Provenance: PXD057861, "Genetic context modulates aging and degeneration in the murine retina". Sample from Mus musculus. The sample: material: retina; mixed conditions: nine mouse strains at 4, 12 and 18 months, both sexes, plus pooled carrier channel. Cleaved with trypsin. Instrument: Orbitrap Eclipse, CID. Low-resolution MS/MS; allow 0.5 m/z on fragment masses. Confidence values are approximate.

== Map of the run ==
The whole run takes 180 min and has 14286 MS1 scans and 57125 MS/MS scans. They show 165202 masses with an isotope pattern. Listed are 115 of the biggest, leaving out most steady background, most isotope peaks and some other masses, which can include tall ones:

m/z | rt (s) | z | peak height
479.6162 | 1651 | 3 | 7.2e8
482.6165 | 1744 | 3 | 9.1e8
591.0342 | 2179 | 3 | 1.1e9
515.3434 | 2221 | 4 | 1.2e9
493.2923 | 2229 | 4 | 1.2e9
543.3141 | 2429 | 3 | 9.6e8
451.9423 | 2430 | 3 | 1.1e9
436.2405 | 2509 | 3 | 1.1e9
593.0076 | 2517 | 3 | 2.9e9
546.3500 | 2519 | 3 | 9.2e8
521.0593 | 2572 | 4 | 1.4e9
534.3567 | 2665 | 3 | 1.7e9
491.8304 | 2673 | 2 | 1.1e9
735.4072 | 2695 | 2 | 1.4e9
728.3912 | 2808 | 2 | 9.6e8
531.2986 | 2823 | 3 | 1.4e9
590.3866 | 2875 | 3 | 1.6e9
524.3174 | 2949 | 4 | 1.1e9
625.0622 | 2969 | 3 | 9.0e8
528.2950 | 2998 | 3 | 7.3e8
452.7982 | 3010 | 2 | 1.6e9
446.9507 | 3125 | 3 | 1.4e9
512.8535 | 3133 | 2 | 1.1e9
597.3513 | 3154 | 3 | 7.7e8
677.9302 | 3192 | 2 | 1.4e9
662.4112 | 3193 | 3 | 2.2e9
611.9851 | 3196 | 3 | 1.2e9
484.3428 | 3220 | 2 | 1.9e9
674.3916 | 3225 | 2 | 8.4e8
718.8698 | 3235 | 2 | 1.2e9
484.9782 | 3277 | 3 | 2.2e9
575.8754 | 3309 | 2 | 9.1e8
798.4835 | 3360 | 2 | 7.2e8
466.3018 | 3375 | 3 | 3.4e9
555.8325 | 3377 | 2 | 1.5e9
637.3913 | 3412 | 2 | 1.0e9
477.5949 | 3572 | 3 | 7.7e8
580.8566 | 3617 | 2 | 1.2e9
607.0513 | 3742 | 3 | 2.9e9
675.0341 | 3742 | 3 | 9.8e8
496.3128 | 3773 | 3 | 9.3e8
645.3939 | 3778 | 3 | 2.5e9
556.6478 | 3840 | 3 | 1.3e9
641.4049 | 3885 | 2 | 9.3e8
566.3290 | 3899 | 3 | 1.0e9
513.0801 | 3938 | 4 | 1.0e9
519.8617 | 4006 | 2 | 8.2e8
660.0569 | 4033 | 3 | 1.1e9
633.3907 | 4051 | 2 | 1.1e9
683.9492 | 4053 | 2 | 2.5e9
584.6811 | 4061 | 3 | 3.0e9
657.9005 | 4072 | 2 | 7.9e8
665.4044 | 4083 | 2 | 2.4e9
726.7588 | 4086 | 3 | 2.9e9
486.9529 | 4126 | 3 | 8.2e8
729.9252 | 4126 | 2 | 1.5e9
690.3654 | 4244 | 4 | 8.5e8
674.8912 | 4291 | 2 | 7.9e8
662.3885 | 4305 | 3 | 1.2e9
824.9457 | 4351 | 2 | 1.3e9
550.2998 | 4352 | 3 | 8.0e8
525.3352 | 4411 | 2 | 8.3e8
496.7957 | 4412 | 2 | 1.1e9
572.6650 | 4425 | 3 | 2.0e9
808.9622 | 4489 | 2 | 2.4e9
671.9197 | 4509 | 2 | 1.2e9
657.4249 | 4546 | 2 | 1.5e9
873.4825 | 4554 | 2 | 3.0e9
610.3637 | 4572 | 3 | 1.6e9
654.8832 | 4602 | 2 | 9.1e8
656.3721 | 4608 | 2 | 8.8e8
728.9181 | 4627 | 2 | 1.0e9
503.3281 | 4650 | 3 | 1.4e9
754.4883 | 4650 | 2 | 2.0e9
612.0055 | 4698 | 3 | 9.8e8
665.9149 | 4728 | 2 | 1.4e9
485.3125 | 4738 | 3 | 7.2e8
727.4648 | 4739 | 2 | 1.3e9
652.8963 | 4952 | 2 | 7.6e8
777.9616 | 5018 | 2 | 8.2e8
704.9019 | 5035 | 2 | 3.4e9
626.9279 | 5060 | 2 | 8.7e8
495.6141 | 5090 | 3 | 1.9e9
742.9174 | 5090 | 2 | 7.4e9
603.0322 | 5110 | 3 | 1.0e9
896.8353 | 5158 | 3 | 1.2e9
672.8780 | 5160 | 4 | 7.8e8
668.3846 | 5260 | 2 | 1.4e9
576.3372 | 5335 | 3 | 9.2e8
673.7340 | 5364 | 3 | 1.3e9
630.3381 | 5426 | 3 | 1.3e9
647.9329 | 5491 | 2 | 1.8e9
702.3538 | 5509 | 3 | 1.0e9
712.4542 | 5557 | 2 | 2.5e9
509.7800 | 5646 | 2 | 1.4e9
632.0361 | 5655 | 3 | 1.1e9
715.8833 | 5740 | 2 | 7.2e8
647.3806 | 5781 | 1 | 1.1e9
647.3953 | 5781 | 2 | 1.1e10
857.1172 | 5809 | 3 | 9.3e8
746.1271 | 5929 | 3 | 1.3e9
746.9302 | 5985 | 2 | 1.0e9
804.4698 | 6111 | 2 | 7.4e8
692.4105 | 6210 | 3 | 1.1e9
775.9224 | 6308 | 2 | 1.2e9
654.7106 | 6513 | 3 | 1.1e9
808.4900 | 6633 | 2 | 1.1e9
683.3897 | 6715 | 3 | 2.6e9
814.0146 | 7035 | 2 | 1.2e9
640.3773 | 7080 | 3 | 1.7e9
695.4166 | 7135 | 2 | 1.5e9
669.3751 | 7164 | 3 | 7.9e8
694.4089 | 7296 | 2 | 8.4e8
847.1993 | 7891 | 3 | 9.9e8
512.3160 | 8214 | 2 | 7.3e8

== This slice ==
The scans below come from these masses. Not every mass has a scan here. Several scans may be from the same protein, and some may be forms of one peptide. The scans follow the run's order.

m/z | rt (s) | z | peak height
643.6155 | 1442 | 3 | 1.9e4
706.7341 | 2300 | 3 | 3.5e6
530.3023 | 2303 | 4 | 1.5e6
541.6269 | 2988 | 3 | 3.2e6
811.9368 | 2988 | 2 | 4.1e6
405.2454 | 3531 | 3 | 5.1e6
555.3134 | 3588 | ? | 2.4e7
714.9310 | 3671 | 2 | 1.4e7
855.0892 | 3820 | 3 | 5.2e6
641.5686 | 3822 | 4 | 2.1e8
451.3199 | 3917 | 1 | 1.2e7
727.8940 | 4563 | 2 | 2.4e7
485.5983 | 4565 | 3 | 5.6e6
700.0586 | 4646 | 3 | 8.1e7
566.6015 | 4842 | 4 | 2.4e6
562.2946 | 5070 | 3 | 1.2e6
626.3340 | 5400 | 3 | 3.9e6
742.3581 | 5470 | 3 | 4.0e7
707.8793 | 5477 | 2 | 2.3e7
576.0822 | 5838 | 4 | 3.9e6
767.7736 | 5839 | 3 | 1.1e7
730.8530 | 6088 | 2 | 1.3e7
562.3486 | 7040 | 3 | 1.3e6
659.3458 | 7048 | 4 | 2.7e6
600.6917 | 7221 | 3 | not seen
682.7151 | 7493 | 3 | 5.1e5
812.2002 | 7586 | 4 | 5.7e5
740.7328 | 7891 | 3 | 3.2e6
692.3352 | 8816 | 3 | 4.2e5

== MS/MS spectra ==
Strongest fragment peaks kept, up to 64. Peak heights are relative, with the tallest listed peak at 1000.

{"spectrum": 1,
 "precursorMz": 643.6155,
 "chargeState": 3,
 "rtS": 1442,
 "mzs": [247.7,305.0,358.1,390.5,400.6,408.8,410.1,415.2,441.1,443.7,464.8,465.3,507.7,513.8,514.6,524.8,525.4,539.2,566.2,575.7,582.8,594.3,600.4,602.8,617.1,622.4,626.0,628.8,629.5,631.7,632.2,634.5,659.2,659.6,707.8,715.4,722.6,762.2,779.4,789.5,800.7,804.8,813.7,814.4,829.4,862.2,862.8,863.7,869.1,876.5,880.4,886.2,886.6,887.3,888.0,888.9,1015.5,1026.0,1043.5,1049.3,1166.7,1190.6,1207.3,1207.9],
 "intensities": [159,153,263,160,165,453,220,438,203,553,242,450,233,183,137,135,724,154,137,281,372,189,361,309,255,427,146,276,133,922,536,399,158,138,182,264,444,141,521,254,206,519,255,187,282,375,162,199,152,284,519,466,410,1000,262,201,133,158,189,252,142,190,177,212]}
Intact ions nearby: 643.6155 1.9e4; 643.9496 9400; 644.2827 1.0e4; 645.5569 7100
First choice: (tmtpro)-C(cam)EQGTYGNDC(cam)HQR
Chance of being right: 0.99
Fragment ions:
y6(2+): 415.2
y7(2+): 443.7
b1: 465.3
y8(2+): 525.4
y9(2+): 575.7
b2: 594.3
y4: 600.4
y5: 715.4
b3: 722.6
b4: 779.4
y6: 829.4
b12-18(2+): 869.1
b5: 880.4
y7: 886.2
b6: 1043.5
y8: 1049.3

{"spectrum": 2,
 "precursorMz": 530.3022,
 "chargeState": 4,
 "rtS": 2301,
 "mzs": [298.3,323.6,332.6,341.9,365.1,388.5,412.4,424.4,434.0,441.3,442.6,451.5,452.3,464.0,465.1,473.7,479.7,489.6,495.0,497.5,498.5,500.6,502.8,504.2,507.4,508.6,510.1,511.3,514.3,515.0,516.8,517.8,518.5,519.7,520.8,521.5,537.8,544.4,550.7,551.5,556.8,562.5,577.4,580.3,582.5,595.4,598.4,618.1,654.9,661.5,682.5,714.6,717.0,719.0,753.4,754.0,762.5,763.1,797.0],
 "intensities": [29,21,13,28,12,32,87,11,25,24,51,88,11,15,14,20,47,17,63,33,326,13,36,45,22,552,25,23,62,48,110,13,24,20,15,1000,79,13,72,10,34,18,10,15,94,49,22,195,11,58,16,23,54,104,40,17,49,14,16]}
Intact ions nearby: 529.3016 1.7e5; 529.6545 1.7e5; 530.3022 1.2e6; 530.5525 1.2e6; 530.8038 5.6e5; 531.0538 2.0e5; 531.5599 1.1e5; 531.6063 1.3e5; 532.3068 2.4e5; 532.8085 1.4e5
First choice: (tmtpro)-EEK(tmtpro)PAASDSSGK(tmtpro)
Chance of being right: 0.99
Fragment ions:
y1: 451.5
y1 iso1: 452.3
b3(2+): 498.5
y2: 508.6
b5(2+): 582.5
y3: 595.4
b6(2+): 618.1
b7(2+): 661.5
b8(2+): 719.0
b9(2+): 762.5

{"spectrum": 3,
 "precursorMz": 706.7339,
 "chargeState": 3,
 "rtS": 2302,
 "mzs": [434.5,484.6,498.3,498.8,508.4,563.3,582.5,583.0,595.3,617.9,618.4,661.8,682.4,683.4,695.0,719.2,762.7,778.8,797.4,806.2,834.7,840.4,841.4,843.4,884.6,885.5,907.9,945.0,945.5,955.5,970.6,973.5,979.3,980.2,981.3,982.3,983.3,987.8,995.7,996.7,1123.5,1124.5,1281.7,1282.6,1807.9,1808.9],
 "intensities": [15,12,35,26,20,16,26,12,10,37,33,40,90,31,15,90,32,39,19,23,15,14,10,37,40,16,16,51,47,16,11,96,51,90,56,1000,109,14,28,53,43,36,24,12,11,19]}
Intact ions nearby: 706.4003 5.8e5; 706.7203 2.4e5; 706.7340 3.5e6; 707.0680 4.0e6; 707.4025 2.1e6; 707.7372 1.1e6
Same neutral mass as scan 2, at another charge and at about the same time. Shared peaks include scan 2's b3(2+), b5(2+), b6(2+), b7(2+), b8(2+), b9(2+) and y2.
First choice: (tmtpro)-EEK(tmtpro)PAASDSSGK(tmtpro)
Chance of being right: 0.99
Fragment ions:
b3(2+): 498.3
y2: 508.4
b5(2+): 582.5
b6(2+): 617.9
b7(2+): 661.8
y4: 682.4
y4 iso1: 683.4
b8(2+): 719.2
b9(2+): 762.7
y10(2+): 778.8
b10(2+): 806.2
y11(2+): 843.4
y6: 884.6
y6 iso1: 885.5
y7: 955.5
b3: 995.7
y9: 1123.5
y9 iso1: 1124.5

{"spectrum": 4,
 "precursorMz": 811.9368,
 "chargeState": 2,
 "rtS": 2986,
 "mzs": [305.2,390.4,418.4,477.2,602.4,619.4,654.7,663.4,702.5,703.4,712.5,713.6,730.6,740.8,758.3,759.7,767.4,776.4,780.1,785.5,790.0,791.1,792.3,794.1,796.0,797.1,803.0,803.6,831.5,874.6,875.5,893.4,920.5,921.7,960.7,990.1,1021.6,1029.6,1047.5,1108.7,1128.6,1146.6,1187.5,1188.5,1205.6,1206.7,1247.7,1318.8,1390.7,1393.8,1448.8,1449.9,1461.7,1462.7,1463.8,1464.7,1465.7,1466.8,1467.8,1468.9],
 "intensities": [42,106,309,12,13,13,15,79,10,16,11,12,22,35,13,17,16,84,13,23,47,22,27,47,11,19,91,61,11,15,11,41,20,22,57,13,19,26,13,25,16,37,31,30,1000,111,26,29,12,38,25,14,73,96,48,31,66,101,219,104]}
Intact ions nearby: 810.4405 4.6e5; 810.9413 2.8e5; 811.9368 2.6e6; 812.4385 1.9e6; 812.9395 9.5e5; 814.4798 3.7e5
First choice: (tmtpro)-LPSQTESVTSNR
Chance of being right: 0.99
Fragment ions:
a1: 390.4
b1: 418.4
y6: 663.4
b4: 730.6
y7: 792.3
prec-18(2+): 803.0
y8: 893.4
b6: 960.7
b7-18: 1029.6
y10: 1108.7
b8: 1146.6
y11-18: 1187.5
y11: 1205.6
y11 iso1: 1206.7
b9: 1247.7
b11: 1448.8
b11 iso1: 1449.9

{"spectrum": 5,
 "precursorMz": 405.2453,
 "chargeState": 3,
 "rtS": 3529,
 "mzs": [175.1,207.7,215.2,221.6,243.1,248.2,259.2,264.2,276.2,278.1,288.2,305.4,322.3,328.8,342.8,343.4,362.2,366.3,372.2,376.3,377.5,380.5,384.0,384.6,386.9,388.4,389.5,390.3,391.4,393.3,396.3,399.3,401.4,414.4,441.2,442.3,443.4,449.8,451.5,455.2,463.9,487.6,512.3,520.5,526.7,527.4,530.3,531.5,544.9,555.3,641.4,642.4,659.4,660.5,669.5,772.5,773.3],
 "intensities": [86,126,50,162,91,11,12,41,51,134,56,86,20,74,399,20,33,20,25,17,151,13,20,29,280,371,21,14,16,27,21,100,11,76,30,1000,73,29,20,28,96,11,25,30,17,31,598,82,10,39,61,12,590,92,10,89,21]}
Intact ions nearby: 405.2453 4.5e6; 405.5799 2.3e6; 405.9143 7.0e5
First choice: (tmtpro)-HIEELLR
Chance of being right: 0.99
Fragment ions:
y1: 175.1
b1(2+): 221.6
b2(2+): 278.1
y2: 288.2
b3(2+): 342.8
y6(2+): 386.9
prec-18(3+): 399.3
a1: 414.4
b1: 442.3
b1 iso1: 443.4
b5(2+): 463.9
b6(2+): 520.5
a2: 527.4
y4: 530.3
b2: 555.3
y5-18: 641.4
y5-18 iso1: 642.4
y5: 659.4
y5 iso1: 660.5
y6: 772.5
y6 iso1: 773.3

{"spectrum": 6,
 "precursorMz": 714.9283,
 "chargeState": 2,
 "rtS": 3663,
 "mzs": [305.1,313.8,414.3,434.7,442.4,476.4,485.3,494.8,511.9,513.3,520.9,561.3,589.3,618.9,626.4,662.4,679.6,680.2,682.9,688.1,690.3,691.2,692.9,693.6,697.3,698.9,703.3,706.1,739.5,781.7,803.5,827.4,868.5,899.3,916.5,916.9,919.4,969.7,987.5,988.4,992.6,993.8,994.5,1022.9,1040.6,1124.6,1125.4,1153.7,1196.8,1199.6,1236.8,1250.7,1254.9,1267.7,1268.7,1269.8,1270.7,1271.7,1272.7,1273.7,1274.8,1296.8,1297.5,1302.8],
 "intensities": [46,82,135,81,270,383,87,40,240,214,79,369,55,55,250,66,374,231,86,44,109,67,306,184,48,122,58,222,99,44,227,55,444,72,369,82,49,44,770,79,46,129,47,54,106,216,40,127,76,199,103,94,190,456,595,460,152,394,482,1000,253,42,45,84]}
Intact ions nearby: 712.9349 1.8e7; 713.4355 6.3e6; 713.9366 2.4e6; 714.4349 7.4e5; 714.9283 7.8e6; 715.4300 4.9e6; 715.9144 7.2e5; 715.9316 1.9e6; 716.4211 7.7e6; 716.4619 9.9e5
First choice: (tmtpro)-HALLETALTR
Chance of being right: 0.99
Fragment ions:
a1: 414.3
b1: 442.4
a2: 485.3
b2: 513.3
b7(2+): 520.9
y5: 561.3
b3: 626.4
y6: 690.3
prec-18(2+): 706.1
b4: 739.5
y7: 803.5
b5: 868.5
y8: 916.5
y9: 987.5
y9 iso1: 988.4
b7: 1040.6
b8: 1153.7
b9-18: 1236.8

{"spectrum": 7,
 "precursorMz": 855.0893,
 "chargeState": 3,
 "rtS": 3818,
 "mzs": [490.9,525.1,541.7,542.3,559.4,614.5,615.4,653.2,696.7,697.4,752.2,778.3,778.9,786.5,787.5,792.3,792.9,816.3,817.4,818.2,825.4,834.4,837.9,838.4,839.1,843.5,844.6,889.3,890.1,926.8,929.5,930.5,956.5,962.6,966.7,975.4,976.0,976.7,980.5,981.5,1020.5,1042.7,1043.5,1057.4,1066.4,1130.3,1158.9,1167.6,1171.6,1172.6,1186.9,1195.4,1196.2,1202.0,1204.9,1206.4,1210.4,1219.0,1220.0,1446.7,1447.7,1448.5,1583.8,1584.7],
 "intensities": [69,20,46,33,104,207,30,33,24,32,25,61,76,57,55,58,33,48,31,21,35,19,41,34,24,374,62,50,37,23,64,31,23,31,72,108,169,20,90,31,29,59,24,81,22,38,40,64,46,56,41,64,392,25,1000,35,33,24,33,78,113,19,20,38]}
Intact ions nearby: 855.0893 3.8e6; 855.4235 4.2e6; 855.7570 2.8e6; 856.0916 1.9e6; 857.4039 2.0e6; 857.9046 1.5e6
First choice: (tmtpro)-GYQYILEC(cam)DHHGGDYK(tmtpro)
Chance of being right: 0.99
Fragment ions:
y7(2+): 559.4
y2: 614.5
y2 iso1: 615.4
y4: 786.5
b10(2+): 792.3
y5: 843.5
y5 iso1: 844.6
b5: 929.5
b5 iso1: 930.5
y6-18: 962.6
b14(2+): 975.4
y6: 980.5
y6 iso1: 981.5
b6: 1042.7
b15(2+): 1057.4
b7: 1171.6
b9: 1446.7
b10: 1583.8

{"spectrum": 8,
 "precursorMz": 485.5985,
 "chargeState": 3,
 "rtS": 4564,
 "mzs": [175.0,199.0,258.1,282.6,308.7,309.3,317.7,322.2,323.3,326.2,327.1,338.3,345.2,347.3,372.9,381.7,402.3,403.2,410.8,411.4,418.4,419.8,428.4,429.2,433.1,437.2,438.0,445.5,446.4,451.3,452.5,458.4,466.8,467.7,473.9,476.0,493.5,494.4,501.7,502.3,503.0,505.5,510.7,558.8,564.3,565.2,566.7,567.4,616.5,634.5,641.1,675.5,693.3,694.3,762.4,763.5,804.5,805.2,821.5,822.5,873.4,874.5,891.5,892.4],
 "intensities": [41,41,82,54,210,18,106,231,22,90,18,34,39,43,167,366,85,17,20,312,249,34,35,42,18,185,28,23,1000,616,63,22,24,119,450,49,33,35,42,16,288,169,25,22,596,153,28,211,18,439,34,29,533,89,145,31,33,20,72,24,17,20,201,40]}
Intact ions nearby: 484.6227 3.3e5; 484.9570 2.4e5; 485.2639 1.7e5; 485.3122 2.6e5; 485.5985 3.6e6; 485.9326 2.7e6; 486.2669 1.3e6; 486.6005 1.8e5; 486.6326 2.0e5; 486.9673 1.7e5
First choice: (tmtpro)-LSEQELEFR
Chance of being right: 0.99
Fragment ions:
y1: 175.0
y2: 322.2
y5(2+): 347.3
b4-18(2+): 372.9
b4(2+): 381.7
y6-18(2+): 402.3
y6(2+): 411.4
b1: 418.4
b5(2+): 446.4
y3: 451.3
y3 iso1: 452.5
y7(2+): 476.0
b6(2+): 503.0
b2: 505.5
y4: 564.3
y4 iso1: 565.2
b7(2+): 567.4
b3: 634.5
b8(2+): 641.1
y5: 693.3
y5 iso1: 694.3
b4: 762.4
b4 iso1: 763.5
y6: 821.5
y6 iso1: 822.5
b5: 891.5
b5 iso1: 892.4

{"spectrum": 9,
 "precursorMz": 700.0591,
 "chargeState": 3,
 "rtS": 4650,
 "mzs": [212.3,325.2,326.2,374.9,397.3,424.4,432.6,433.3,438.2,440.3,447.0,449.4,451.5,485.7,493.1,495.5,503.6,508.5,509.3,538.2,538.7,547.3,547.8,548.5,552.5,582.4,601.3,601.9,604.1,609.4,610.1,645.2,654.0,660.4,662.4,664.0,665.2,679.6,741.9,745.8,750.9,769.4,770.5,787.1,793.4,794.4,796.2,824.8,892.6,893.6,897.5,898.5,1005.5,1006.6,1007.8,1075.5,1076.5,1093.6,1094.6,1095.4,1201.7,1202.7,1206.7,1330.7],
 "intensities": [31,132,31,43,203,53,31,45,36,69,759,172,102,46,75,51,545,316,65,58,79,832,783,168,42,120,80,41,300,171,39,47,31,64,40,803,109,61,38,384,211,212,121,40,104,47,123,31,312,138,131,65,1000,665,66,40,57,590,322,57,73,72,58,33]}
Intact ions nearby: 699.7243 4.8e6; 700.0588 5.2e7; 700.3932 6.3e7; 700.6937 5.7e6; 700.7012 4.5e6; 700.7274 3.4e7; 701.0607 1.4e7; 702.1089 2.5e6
First choice: (tmtpro)-YNPNVLPVQC(cam)TGK(tmtpro)
Chance of being right: 0.99
Fragment ions:
b4(2+): 397.3
y1-18: 433.3
a1: 440.3
y5(2+): 449.4
y1: 451.5
b6(2+): 503.6
y2: 508.5
y7(2+): 547.3
b2: 582.4
b8(2+): 601.3
y8(2+): 604.1
y3: 609.4
b3-17: 662.4
b10(2+): 745.8
y4: 769.4
y4 iso1: 770.5
b11-18(2+): 787.1
b4: 793.4
b4 iso1: 794.4
b11(2+): 796.2
b5: 892.6
b5 iso1: 893.6
y5: 897.5
y5 iso1: 898.5
b6: 1005.5
b6 iso1: 1006.6
y7: 1093.6
y7 iso1: 1094.6
b8: 1201.7
y8: 1206.7

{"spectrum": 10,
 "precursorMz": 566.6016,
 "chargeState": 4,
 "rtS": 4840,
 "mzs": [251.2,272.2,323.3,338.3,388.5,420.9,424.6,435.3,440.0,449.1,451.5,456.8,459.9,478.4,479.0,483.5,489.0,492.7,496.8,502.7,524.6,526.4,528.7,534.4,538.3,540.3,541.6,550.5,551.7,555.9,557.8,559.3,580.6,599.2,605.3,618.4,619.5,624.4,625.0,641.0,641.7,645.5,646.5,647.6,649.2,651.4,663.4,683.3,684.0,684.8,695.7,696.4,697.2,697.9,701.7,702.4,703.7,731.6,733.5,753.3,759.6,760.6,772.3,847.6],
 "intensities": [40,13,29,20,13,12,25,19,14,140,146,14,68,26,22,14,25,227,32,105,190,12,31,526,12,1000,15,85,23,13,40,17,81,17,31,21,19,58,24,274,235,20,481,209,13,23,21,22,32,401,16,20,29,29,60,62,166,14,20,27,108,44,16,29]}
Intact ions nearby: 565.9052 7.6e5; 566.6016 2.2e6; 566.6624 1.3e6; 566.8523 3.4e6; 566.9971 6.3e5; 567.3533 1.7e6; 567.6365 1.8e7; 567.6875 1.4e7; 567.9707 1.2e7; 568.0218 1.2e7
First choice: no confident match

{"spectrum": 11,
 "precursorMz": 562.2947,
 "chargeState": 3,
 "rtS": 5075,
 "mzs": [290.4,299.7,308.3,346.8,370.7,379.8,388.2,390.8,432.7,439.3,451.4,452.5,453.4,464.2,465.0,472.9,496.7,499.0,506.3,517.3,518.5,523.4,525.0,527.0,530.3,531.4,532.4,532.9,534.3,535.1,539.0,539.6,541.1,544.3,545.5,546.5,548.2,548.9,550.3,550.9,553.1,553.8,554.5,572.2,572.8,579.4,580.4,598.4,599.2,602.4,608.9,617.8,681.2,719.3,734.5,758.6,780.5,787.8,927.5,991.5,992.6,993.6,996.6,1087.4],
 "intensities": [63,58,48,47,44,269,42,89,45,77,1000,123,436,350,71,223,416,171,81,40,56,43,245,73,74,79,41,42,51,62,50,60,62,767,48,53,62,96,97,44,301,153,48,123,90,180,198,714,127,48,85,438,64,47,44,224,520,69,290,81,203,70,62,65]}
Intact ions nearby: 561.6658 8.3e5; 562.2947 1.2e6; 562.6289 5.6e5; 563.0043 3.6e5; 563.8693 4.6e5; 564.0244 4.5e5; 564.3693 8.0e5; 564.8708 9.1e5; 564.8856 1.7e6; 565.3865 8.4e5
First choice: (tmtpro)-C(cam)SEVFC(cam)FK(tmtpro)
Chance of being right: 0.99
Fragment ions:
y3(2+): 379.8
b4(2+): 390.8
y1: 451.4
y1 iso1: 452.5
y4(2+): 453.4
b5(2+): 464.2
b2-18: 534.3
b6(2+): 544.3
y2-18: 580.4
y2: 598.4
b7-18(2+): 608.9
b7(2+): 617.8
y3: 758.6
b4: 780.5
b5: 927.5

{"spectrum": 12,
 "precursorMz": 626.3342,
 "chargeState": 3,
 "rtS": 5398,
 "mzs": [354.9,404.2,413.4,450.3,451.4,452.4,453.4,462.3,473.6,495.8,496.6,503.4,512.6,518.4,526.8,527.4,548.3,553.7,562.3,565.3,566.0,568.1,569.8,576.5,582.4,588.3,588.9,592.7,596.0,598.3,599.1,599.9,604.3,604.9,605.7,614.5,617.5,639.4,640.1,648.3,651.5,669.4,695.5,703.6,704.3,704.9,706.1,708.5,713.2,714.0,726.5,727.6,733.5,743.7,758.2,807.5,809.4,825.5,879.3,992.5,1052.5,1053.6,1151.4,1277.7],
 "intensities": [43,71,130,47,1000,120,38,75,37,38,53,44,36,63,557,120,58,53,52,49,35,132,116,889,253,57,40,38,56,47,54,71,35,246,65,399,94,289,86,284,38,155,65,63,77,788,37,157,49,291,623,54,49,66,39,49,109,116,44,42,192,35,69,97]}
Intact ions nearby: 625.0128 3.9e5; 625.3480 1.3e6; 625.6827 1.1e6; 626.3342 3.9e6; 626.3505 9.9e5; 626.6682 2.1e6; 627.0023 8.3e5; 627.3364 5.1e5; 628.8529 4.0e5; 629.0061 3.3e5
First choice: (tmtpro)-GWFNNEVGSMK(tmtpro)
Chance of being right: 0.99
Fragment ions:
y5(2+): 413.4
y1: 451.4
y1 iso1: 452.4
b5(2+): 462.3
b6(2+): 526.8
b2: 548.3
b7(2+): 576.5
y2: 582.4
b8(2+): 604.9
b9-18(2+): 639.4
b9(2+): 648.3
y3-18: 651.5
y3: 669.4
b3: 695.5
b10-18(2+): 704.9
y4-18: 708.5
b10(2+): 714.0
y4: 726.5
y4 iso1: 727.6
y5-18: 807.5
b4: 809.4
y5: 825.5
b6: 1052.5
b6 iso1: 1053.6
b9-18: 1277.7

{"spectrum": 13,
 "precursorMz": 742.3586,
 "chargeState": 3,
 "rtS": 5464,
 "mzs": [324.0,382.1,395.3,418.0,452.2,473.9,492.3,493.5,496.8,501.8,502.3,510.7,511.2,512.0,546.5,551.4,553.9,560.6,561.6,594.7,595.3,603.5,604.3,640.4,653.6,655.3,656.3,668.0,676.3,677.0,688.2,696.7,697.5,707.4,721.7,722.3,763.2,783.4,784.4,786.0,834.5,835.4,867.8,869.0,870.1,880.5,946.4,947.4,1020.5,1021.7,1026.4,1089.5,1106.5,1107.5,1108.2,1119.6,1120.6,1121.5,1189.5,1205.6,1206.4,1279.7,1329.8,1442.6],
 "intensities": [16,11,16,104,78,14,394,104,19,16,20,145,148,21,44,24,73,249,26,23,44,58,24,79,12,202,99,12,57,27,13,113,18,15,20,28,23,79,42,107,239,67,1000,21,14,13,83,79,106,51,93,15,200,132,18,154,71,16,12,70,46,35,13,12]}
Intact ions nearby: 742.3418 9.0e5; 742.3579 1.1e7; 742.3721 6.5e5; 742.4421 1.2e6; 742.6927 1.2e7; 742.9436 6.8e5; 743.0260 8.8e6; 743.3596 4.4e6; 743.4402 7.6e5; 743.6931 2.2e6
First choice: (tmtpro)-IQC(cam)GAWVC(cam)YQYPGYR
Chance of being right: 0.99
Fragment ions:
y4: 492.3
y4 iso1: 493.5
b2: 546.5
b7-18(2+): 551.4
y8(2+): 553.9
b7(2+): 560.6
y9(2+): 603.5
b8(2+): 640.4
y5: 655.3
y5 iso1: 656.3
y10(2+): 696.7
y6: 783.4
y6 iso1: 784.4
b10(2+): 786.0
b5: 834.5
b5 iso1: 835.4
b11(2+): 867.8
y7: 946.4
b6: 1020.5
b6 iso1: 1021.7
b14(2+): 1026.4
y8: 1106.5
y8 iso1: 1107.5
b7: 1119.6
b7 iso1: 1120.6
y9: 1205.6
y9 iso1: 1206.4
b8: 1279.7

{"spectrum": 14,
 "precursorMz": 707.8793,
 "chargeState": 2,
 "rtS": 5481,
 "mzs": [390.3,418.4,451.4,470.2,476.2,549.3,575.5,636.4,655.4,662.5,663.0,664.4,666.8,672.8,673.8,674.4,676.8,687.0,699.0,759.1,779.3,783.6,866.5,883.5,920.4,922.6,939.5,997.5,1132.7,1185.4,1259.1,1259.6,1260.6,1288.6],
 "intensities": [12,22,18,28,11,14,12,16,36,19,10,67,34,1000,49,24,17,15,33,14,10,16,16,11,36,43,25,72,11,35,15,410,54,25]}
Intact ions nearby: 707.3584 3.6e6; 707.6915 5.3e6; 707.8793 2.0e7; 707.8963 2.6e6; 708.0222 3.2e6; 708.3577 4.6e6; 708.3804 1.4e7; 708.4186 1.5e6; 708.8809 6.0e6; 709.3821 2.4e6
First choice: (tmtpro)-LMSFRPIC(cam)S
Chance of being right: 0.90
Fragment ions:
b1: 418.4
b5(2+): 470.2
b3: 636.4
b8(2+): 655.4
prec-18(2+): 699.0
b5-17: 922.6
b5: 939.5
y8: 997.5

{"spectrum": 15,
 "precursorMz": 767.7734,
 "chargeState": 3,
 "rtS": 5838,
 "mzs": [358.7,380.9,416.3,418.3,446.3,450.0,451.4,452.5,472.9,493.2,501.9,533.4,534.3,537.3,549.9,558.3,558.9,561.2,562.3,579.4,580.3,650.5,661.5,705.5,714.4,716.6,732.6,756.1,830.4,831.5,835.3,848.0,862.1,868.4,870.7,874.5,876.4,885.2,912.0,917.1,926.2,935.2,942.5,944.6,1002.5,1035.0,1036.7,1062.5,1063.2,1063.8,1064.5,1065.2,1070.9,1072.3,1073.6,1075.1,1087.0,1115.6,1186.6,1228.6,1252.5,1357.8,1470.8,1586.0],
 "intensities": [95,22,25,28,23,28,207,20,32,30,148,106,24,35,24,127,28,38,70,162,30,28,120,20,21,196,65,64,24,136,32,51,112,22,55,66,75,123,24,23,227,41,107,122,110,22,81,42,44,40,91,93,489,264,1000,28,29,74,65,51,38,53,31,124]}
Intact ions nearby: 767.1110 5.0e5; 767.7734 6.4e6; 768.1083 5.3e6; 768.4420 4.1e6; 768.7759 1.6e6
First choice: (tmtpro)-IDQVNQLLELDHQK(tmtpro)
Chance of being right: 0.99
Fragment ions:
y3(2+): 358.7
y4(2+): 416.3
b1: 418.3
y1: 451.4
y1 iso1: 452.5
y5(2+): 472.9
b6(2+): 501.9
b2: 533.4
b2 iso1: 534.3
y6(2+): 537.3
b7(2+): 558.3
y2: 579.4
y2 iso1: 580.3
y8(2+): 650.5
b3: 661.5
y9-18(2+): 705.5
y9(2+): 714.4
y3: 716.6
y4: 831.5
b12(2+): 862.1
b5: 874.5
y12(2+): 885.2
b13-18(2+): 917.1
b13(2+): 926.2
y13(2+): 942.5
y5: 944.6
b6: 1002.5
y6: 1073.6
b7: 1115.6
y7: 1186.6
b8: 1228.6
b9: 1357.8
b10: 1470.8
b11: 1586.0

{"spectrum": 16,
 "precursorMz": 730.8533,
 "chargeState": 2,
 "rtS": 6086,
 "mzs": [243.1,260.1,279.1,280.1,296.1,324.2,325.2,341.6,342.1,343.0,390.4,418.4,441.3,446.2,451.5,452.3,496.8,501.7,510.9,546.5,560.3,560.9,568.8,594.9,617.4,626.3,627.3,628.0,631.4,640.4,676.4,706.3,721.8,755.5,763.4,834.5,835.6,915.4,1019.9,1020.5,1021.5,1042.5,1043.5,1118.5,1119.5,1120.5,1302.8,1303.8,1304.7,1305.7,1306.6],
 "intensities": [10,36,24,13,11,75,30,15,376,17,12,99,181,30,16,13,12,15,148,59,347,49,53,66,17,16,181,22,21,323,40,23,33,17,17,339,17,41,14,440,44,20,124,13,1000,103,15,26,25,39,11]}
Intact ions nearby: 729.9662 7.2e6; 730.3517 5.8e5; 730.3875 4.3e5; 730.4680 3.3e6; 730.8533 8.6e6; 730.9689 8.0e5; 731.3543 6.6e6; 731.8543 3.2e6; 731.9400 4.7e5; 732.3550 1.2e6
Compared with scan 13, this peptide measures about 764.36 Da lighter. Shared peaks include that scan's b2, b5, b6 and b7. Moved by the same mass: scan 13's y8 to 342.1 (y2 here), y9 to 441.3 (y3 here).
First choice: (tmtpro)-IQC(cam)GAWVC(cam)Y
Chance of being right: 0.99
Fragment ions:
y2-18: 324.2
y2: 342.1
a1: 390.4
b1: 418.4
y3: 441.3
b2: 546.5
y4: 627.3
b3: 706.3
b5: 834.5
b5 iso1: 835.6
y7: 915.4
b6: 1020.5
b6 iso1: 1021.5
y8: 1043.5
b7: 1119.5
b7 iso1: 1120.5

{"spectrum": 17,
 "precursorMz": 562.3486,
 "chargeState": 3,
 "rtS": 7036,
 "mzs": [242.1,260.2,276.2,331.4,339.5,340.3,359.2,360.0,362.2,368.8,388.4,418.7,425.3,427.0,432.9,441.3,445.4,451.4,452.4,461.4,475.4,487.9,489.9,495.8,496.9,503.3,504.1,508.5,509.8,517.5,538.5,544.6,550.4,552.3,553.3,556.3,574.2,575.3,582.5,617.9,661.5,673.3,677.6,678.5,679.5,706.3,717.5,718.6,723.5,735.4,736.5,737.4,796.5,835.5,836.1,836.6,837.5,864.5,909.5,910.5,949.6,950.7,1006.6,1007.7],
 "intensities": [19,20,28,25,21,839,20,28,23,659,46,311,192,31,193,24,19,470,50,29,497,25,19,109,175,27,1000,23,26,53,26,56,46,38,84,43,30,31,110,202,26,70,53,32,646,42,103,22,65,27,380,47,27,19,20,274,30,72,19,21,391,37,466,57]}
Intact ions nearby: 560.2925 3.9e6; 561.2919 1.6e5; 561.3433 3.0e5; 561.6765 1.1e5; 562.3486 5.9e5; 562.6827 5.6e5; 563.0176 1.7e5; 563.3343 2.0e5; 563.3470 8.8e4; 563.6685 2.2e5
First choice: (tmtpro)-IFTGLIGPMK(tmtpro)
Chance of being right: 0.99
Fragment ions:
y3(2+): 340.3
y4(2+): 368.8
b5(2+): 418.7
y5(2+): 425.3
y1: 451.4
y1 iso1: 452.4
b6(2+): 475.4
b7(2+): 504.1
y2: 582.5
b9(2+): 617.9
y3-18: 661.5
y3: 679.5
b4: 723.5
y4: 736.5
y4 iso1: 737.4
b5: 836.6
b5 iso1: 837.5
b6: 949.6
b6 iso1: 950.7
b7: 1006.6
b7 iso1: 1007.7

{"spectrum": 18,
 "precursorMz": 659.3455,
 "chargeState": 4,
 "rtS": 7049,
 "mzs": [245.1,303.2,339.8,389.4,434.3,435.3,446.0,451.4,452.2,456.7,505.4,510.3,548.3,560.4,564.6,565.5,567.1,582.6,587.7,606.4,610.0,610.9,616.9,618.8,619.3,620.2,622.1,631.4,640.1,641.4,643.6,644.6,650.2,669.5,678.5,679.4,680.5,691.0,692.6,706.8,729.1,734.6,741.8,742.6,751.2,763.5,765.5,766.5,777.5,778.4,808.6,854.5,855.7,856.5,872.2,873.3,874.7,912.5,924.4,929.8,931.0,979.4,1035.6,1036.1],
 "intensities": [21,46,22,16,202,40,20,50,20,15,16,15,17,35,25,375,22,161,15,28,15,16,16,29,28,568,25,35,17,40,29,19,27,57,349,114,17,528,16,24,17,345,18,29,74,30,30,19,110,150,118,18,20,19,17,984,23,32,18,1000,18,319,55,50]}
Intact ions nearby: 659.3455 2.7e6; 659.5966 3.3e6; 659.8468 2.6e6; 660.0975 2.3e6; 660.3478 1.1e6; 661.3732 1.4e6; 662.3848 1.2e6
First choice: (tmtpro)-IPIHNEDITYDELVLMMQR
Chance of being right: 0.99
Fragment ions:
y2: 303.2
y5(2+): 339.8
y3: 434.3
y3 iso1: 435.3
y7(2+): 446.0
y4: 565.5
b9(2+): 669.5
y5: 678.5
y5 iso1: 679.4
b10(2+): 751.2
b4: 765.5
b4 iso1: 766.5
y6: 777.5
b11(2+): 808.6
b12(2+): 873.3
b13(2+): 929.8
b14(2+): 979.4
b15(2+): 1035.6

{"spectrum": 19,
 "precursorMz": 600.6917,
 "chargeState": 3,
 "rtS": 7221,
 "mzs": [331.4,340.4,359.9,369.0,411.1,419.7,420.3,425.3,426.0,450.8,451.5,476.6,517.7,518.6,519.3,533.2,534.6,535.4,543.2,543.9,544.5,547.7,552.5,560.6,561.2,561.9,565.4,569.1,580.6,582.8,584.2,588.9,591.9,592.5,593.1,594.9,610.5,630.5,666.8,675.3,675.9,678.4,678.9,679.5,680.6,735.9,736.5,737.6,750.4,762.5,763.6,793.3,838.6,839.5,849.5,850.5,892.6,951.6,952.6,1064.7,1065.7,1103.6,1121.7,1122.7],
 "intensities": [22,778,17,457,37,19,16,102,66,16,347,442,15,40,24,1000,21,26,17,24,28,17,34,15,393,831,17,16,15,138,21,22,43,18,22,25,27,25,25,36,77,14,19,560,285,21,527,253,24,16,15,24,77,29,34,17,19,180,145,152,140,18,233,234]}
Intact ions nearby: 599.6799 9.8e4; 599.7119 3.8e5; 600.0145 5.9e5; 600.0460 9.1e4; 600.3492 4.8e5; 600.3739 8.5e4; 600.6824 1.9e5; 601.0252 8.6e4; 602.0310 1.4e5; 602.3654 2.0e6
Relative to scan 17, this peptide measures about 115.03 Da heavier. The peaks in common include scan 17's y1, y3, y3(2+), y4, y4(2+) and y5(2+). Moved by the same mass, divided by the ion's charge: scan 17's b4 to 838.6 (b5 here), b5 to 951.6 (b6 here), b5(2+) to 476.6 (b6(2+) here), b6 to 1064.7 (b7 here), b6(2+) to 533.2 (b7(2+) here).
First choice: (tmtpro)-DIFTGLIGPMK(tmtpro)
Chance of being right: 0.99
Fragment ions:
y3(2+): 340.4
y4(2+): 369.0
y5(2+): 425.3
y1: 451.5
b6(2+): 476.6
b7(2+): 533.2
y8(2+) or b8(2+): 561.2
y3: 679.5
y3 iso1: 680.6
y4: 736.5
y4 iso1: 737.6
b5: 838.6
b5 iso1: 839.5
y5: 849.5
y5 iso1: 850.5
b6: 951.6
b7: 1064.7
b8: 1121.7

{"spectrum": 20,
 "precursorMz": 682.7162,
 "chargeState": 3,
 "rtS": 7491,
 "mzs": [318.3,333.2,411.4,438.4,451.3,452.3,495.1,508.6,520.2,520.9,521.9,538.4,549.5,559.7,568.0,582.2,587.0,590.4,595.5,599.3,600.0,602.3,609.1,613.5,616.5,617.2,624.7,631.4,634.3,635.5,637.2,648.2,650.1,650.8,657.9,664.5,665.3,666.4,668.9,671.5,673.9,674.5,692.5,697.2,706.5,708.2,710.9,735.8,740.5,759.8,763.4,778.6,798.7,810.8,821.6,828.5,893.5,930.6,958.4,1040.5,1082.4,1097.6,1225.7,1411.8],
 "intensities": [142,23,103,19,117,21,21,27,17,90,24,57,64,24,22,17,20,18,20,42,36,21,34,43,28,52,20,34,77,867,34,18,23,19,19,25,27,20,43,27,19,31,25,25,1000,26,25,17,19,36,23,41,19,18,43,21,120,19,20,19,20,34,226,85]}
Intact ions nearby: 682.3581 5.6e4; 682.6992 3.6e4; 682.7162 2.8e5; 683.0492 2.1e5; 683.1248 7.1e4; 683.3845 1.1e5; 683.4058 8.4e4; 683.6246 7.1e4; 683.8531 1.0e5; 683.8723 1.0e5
First choice: (tmtpro)-INVFDFGQWPSK(tmtpro)
Chance of being right: 0.99
Fragment ions:
y3(2+): 318.3
y4(2+): 411.4
y1: 451.3
y1 iso1: 452.3
b6(2+): 520.9
y2: 538.4
b7(2+): 549.5
b3: 631.4
y3: 635.5
b9(2+): 706.5
b4: 778.6
y4: 821.6
b5: 893.5
b7: 1097.6
b8: 1225.7
b9: 1411.8

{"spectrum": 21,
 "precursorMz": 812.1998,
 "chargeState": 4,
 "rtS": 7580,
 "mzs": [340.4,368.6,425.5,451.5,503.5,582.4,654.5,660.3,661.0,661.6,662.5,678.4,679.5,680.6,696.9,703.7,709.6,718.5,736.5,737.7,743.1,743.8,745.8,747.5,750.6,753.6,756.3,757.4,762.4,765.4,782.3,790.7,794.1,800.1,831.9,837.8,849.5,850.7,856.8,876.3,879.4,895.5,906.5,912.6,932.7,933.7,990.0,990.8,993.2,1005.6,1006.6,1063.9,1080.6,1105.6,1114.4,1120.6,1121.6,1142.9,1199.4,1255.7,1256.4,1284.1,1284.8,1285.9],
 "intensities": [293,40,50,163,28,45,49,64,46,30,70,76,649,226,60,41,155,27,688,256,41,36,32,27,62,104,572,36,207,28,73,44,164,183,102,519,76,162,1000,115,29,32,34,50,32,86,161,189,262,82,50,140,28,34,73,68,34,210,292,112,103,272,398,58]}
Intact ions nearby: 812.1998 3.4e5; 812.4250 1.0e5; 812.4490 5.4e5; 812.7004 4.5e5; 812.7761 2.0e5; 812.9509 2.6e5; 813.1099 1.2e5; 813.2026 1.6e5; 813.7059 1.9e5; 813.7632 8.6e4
Relative to scan 19, the neutral mass is about 1445.72 Da heavier. Recurring here: that scan's y1, y3, y3(2+) and y4. Moved by the same mass, divided by the ion's charge: that scan's b7(2+) to 1255.7 (b17(2+) here).
First choice: (tmtpro)-MYYSGVDPTK(tmtpro)DIFTGLIGPMK(tmtpro)
Chance of being right: 0.99
Fragment ions:
y3(2+): 340.4
y1: 451.5
y2: 582.4
y3: 679.5
y3 iso1: 680.6
y14(3+): 709.6
y4-18: 718.5
y4: 736.5
b3: 762.4
y17(3+): 800.1
b10(2+): 876.3
b5: 906.5
b11(2+): 933.7
b12(2+): 990.0
b6: 1005.6
b6 iso1: 1006.6
y14(2+) or b13(2+): 1063.9
b14(2+): 1114.4
b15(2+): 1142.9
y17(2+) or b16(2+): 1199.4
b17(2+): 1255.7
b18(2+): 1284.1

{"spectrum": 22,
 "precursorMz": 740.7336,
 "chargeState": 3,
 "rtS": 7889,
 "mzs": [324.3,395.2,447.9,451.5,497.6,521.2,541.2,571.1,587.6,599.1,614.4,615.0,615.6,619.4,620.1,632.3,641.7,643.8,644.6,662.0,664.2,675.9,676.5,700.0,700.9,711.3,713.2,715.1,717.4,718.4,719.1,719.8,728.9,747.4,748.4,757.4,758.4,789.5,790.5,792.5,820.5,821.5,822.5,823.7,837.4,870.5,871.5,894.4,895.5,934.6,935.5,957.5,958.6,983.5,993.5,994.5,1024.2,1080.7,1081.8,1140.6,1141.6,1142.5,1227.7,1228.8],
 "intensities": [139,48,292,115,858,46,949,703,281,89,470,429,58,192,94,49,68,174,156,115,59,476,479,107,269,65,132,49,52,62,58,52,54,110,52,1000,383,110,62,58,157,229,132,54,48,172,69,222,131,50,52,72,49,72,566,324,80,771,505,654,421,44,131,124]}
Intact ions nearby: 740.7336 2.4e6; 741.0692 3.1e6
First choice: (tmtpro)-TPEDFVFPLLPNEELR
Chance of being right: 0.99
Fragment ions:
b5(2+): 447.9
y9(2+): 541.2
y10(2+): 614.4
b8(2+): 619.4
b3: 632.3
y11(2+): 664.2
b9(2+): 675.9
b4: 747.4
b4 iso1: 748.4
y6: 757.4
y6 iso1: 758.4
y7: 870.5
y7 iso1: 871.5
b5: 894.4
b5 iso1: 895.5
y8: 983.5
b6: 993.5
b6 iso1: 994.5
y9: 1080.7
y9 iso1: 1081.8
b7: 1140.6
b7 iso1: 1141.6
y10: 1227.7
y10 iso1: 1228.8

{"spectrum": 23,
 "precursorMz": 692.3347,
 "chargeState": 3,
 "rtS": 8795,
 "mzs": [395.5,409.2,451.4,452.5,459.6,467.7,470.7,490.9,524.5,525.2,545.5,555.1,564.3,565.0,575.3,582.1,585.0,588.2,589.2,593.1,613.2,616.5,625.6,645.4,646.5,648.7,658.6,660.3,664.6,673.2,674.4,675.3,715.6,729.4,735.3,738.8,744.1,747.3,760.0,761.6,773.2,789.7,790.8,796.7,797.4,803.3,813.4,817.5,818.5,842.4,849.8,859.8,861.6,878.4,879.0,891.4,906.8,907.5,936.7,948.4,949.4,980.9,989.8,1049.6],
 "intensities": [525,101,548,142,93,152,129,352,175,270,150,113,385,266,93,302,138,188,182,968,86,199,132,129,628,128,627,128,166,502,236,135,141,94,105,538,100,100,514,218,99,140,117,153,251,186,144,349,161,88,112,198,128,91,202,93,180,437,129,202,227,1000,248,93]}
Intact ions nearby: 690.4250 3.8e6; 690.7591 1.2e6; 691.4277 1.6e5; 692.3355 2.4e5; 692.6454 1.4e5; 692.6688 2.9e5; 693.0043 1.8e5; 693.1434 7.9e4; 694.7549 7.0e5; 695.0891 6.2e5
First choice: (tmtpro)-VGNIEYFGMGGYYGFP
Chance of being right: 0.90
Fragment ions:
b3: 575.3
b8(2+): 593.1
y5: 646.5
b9(2+): 658.6
b11(2+): 715.6
b5: 817.5
b5 iso1: 818.5
y8: 891.4
y9: 948.4
b15(2+): 980.9

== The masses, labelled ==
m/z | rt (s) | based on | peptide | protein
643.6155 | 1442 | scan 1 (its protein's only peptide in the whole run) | (tmtpro)-C(cam)EQGTYGNDC(cam)HQR | Megf10 (rests on one peptide)
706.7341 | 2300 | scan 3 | (tmtpro)-EEK(tmtpro)PAASDSSGK(tmtpro) | Tfg
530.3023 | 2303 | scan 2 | (tmtpro)-EEK(tmtpro)PAASDSSGK(tmtpro) | Tfg
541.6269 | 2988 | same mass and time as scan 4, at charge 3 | (tmtpro)-LPSQTESVTSNR | Aak1
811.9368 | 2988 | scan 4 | (tmtpro)-LPSQTESVTSNR | Aak1
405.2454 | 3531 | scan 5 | (tmtpro)-HIEELLR | Cops2
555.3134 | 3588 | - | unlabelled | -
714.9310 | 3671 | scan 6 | (tmtpro)-HALLETALTR | Sfxn5
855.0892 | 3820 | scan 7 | (tmtpro)-GYQYILEC(cam)DHHGGDYK(tmtpro) | Cryba1
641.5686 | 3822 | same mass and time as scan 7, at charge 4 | (tmtpro)-GYQYILEC(cam)DHHGGDYK(tmtpro) | Cryba1
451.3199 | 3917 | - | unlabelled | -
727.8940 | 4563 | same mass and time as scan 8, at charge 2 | (tmtpro)-LSEQELEFR | Immt
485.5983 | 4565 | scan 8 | (tmtpro)-LSEQELEFR | Immt
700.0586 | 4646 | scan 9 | (tmtpro)-YNPNVLPVQC(cam)TGK(tmtpro) | Atp1b1
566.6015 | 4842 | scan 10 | unlabelled | -
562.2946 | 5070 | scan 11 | (tmtpro)-C(cam)SEVFC(cam)FK(tmtpro) | Arih2
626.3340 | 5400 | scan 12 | (tmtpro)-GWFNNEVGSMK(tmtpro) | Cryba1
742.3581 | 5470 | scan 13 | (tmtpro)-IQC(cam)GAWVC(cam)YQYPGYR | Cryba1
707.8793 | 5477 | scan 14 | (tmtpro)-LMSFRPIC(cam)S | Cryba1
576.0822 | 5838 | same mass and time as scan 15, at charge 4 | (tmtpro)-IDQVNQLLELDHQK(tmtpro) | Cops2
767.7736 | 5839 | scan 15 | (tmtpro)-IDQVNQLLELDHQK(tmtpro) | Cops2
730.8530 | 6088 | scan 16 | (tmtpro)-IQC(cam)GAWVC(cam)Y | Cryba1
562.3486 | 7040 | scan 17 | (tmtpro)-IFTGLIGPMK(tmtpro) | Cp
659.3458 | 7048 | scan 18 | (tmtpro)-IPIHNEDITYDELVLMMQR | Tfg
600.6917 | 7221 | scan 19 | (tmtpro)-DIFTGLIGPMK(tmtpro) | Cp
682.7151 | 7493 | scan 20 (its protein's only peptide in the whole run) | (tmtpro)-INVFDFGQWPSK(tmtpro) | Znfx1 (rests on one peptide)
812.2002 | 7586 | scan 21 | (tmtpro)-MYYSGVDPTK(tmtpro)DIFTGLIGPMK(tmtpro) | Cp
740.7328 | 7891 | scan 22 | (tmtpro)-TPEDFVFPLLPNEELR | Arih2
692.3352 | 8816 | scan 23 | (tmtpro)-VGNIEYFGMGGYYGFP | Atp1b1

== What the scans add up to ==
- Scans 2, 3 and 18: 2 peptides of TFG protein (Tfg, Q9Z1A1). These scans cover residues 24-42 and 145-156 of its 397 residues.
- Scans 5 and 15: 2 peptides of COP9 signalosome complex subunit 2 (Cops2, P61202). These scans cover residues 346-352 and 402-415 of its 443 residues.
- Scans 7, 12, 13, 14 and 16: 5 peptides of Beta-crystallin A1 (Cryba1, P02525). These scans cover residues 93-101 and 135-176 of its 198 residues.
- Scans 9 and 23: 2 peptides of Sodium/potassium-transporting ATPase subunit beta-1 (Atp1b1, P14094). These scans cover residues 205-217 and 225-240 of its 304 residues.
- Scans 11 and 22: 2 peptides of E3 ubiquitin-protein ligase ARIH2 (Arih2, Q9Z1K6). These scans cover residues 191-206 and 251-258 of its 492 residues.
- Scans 17, 19 and 21: 3 peptides of Ceruloplasmin (Cp, Q61147). These scans cover residues 533-553 of its 1061 residues.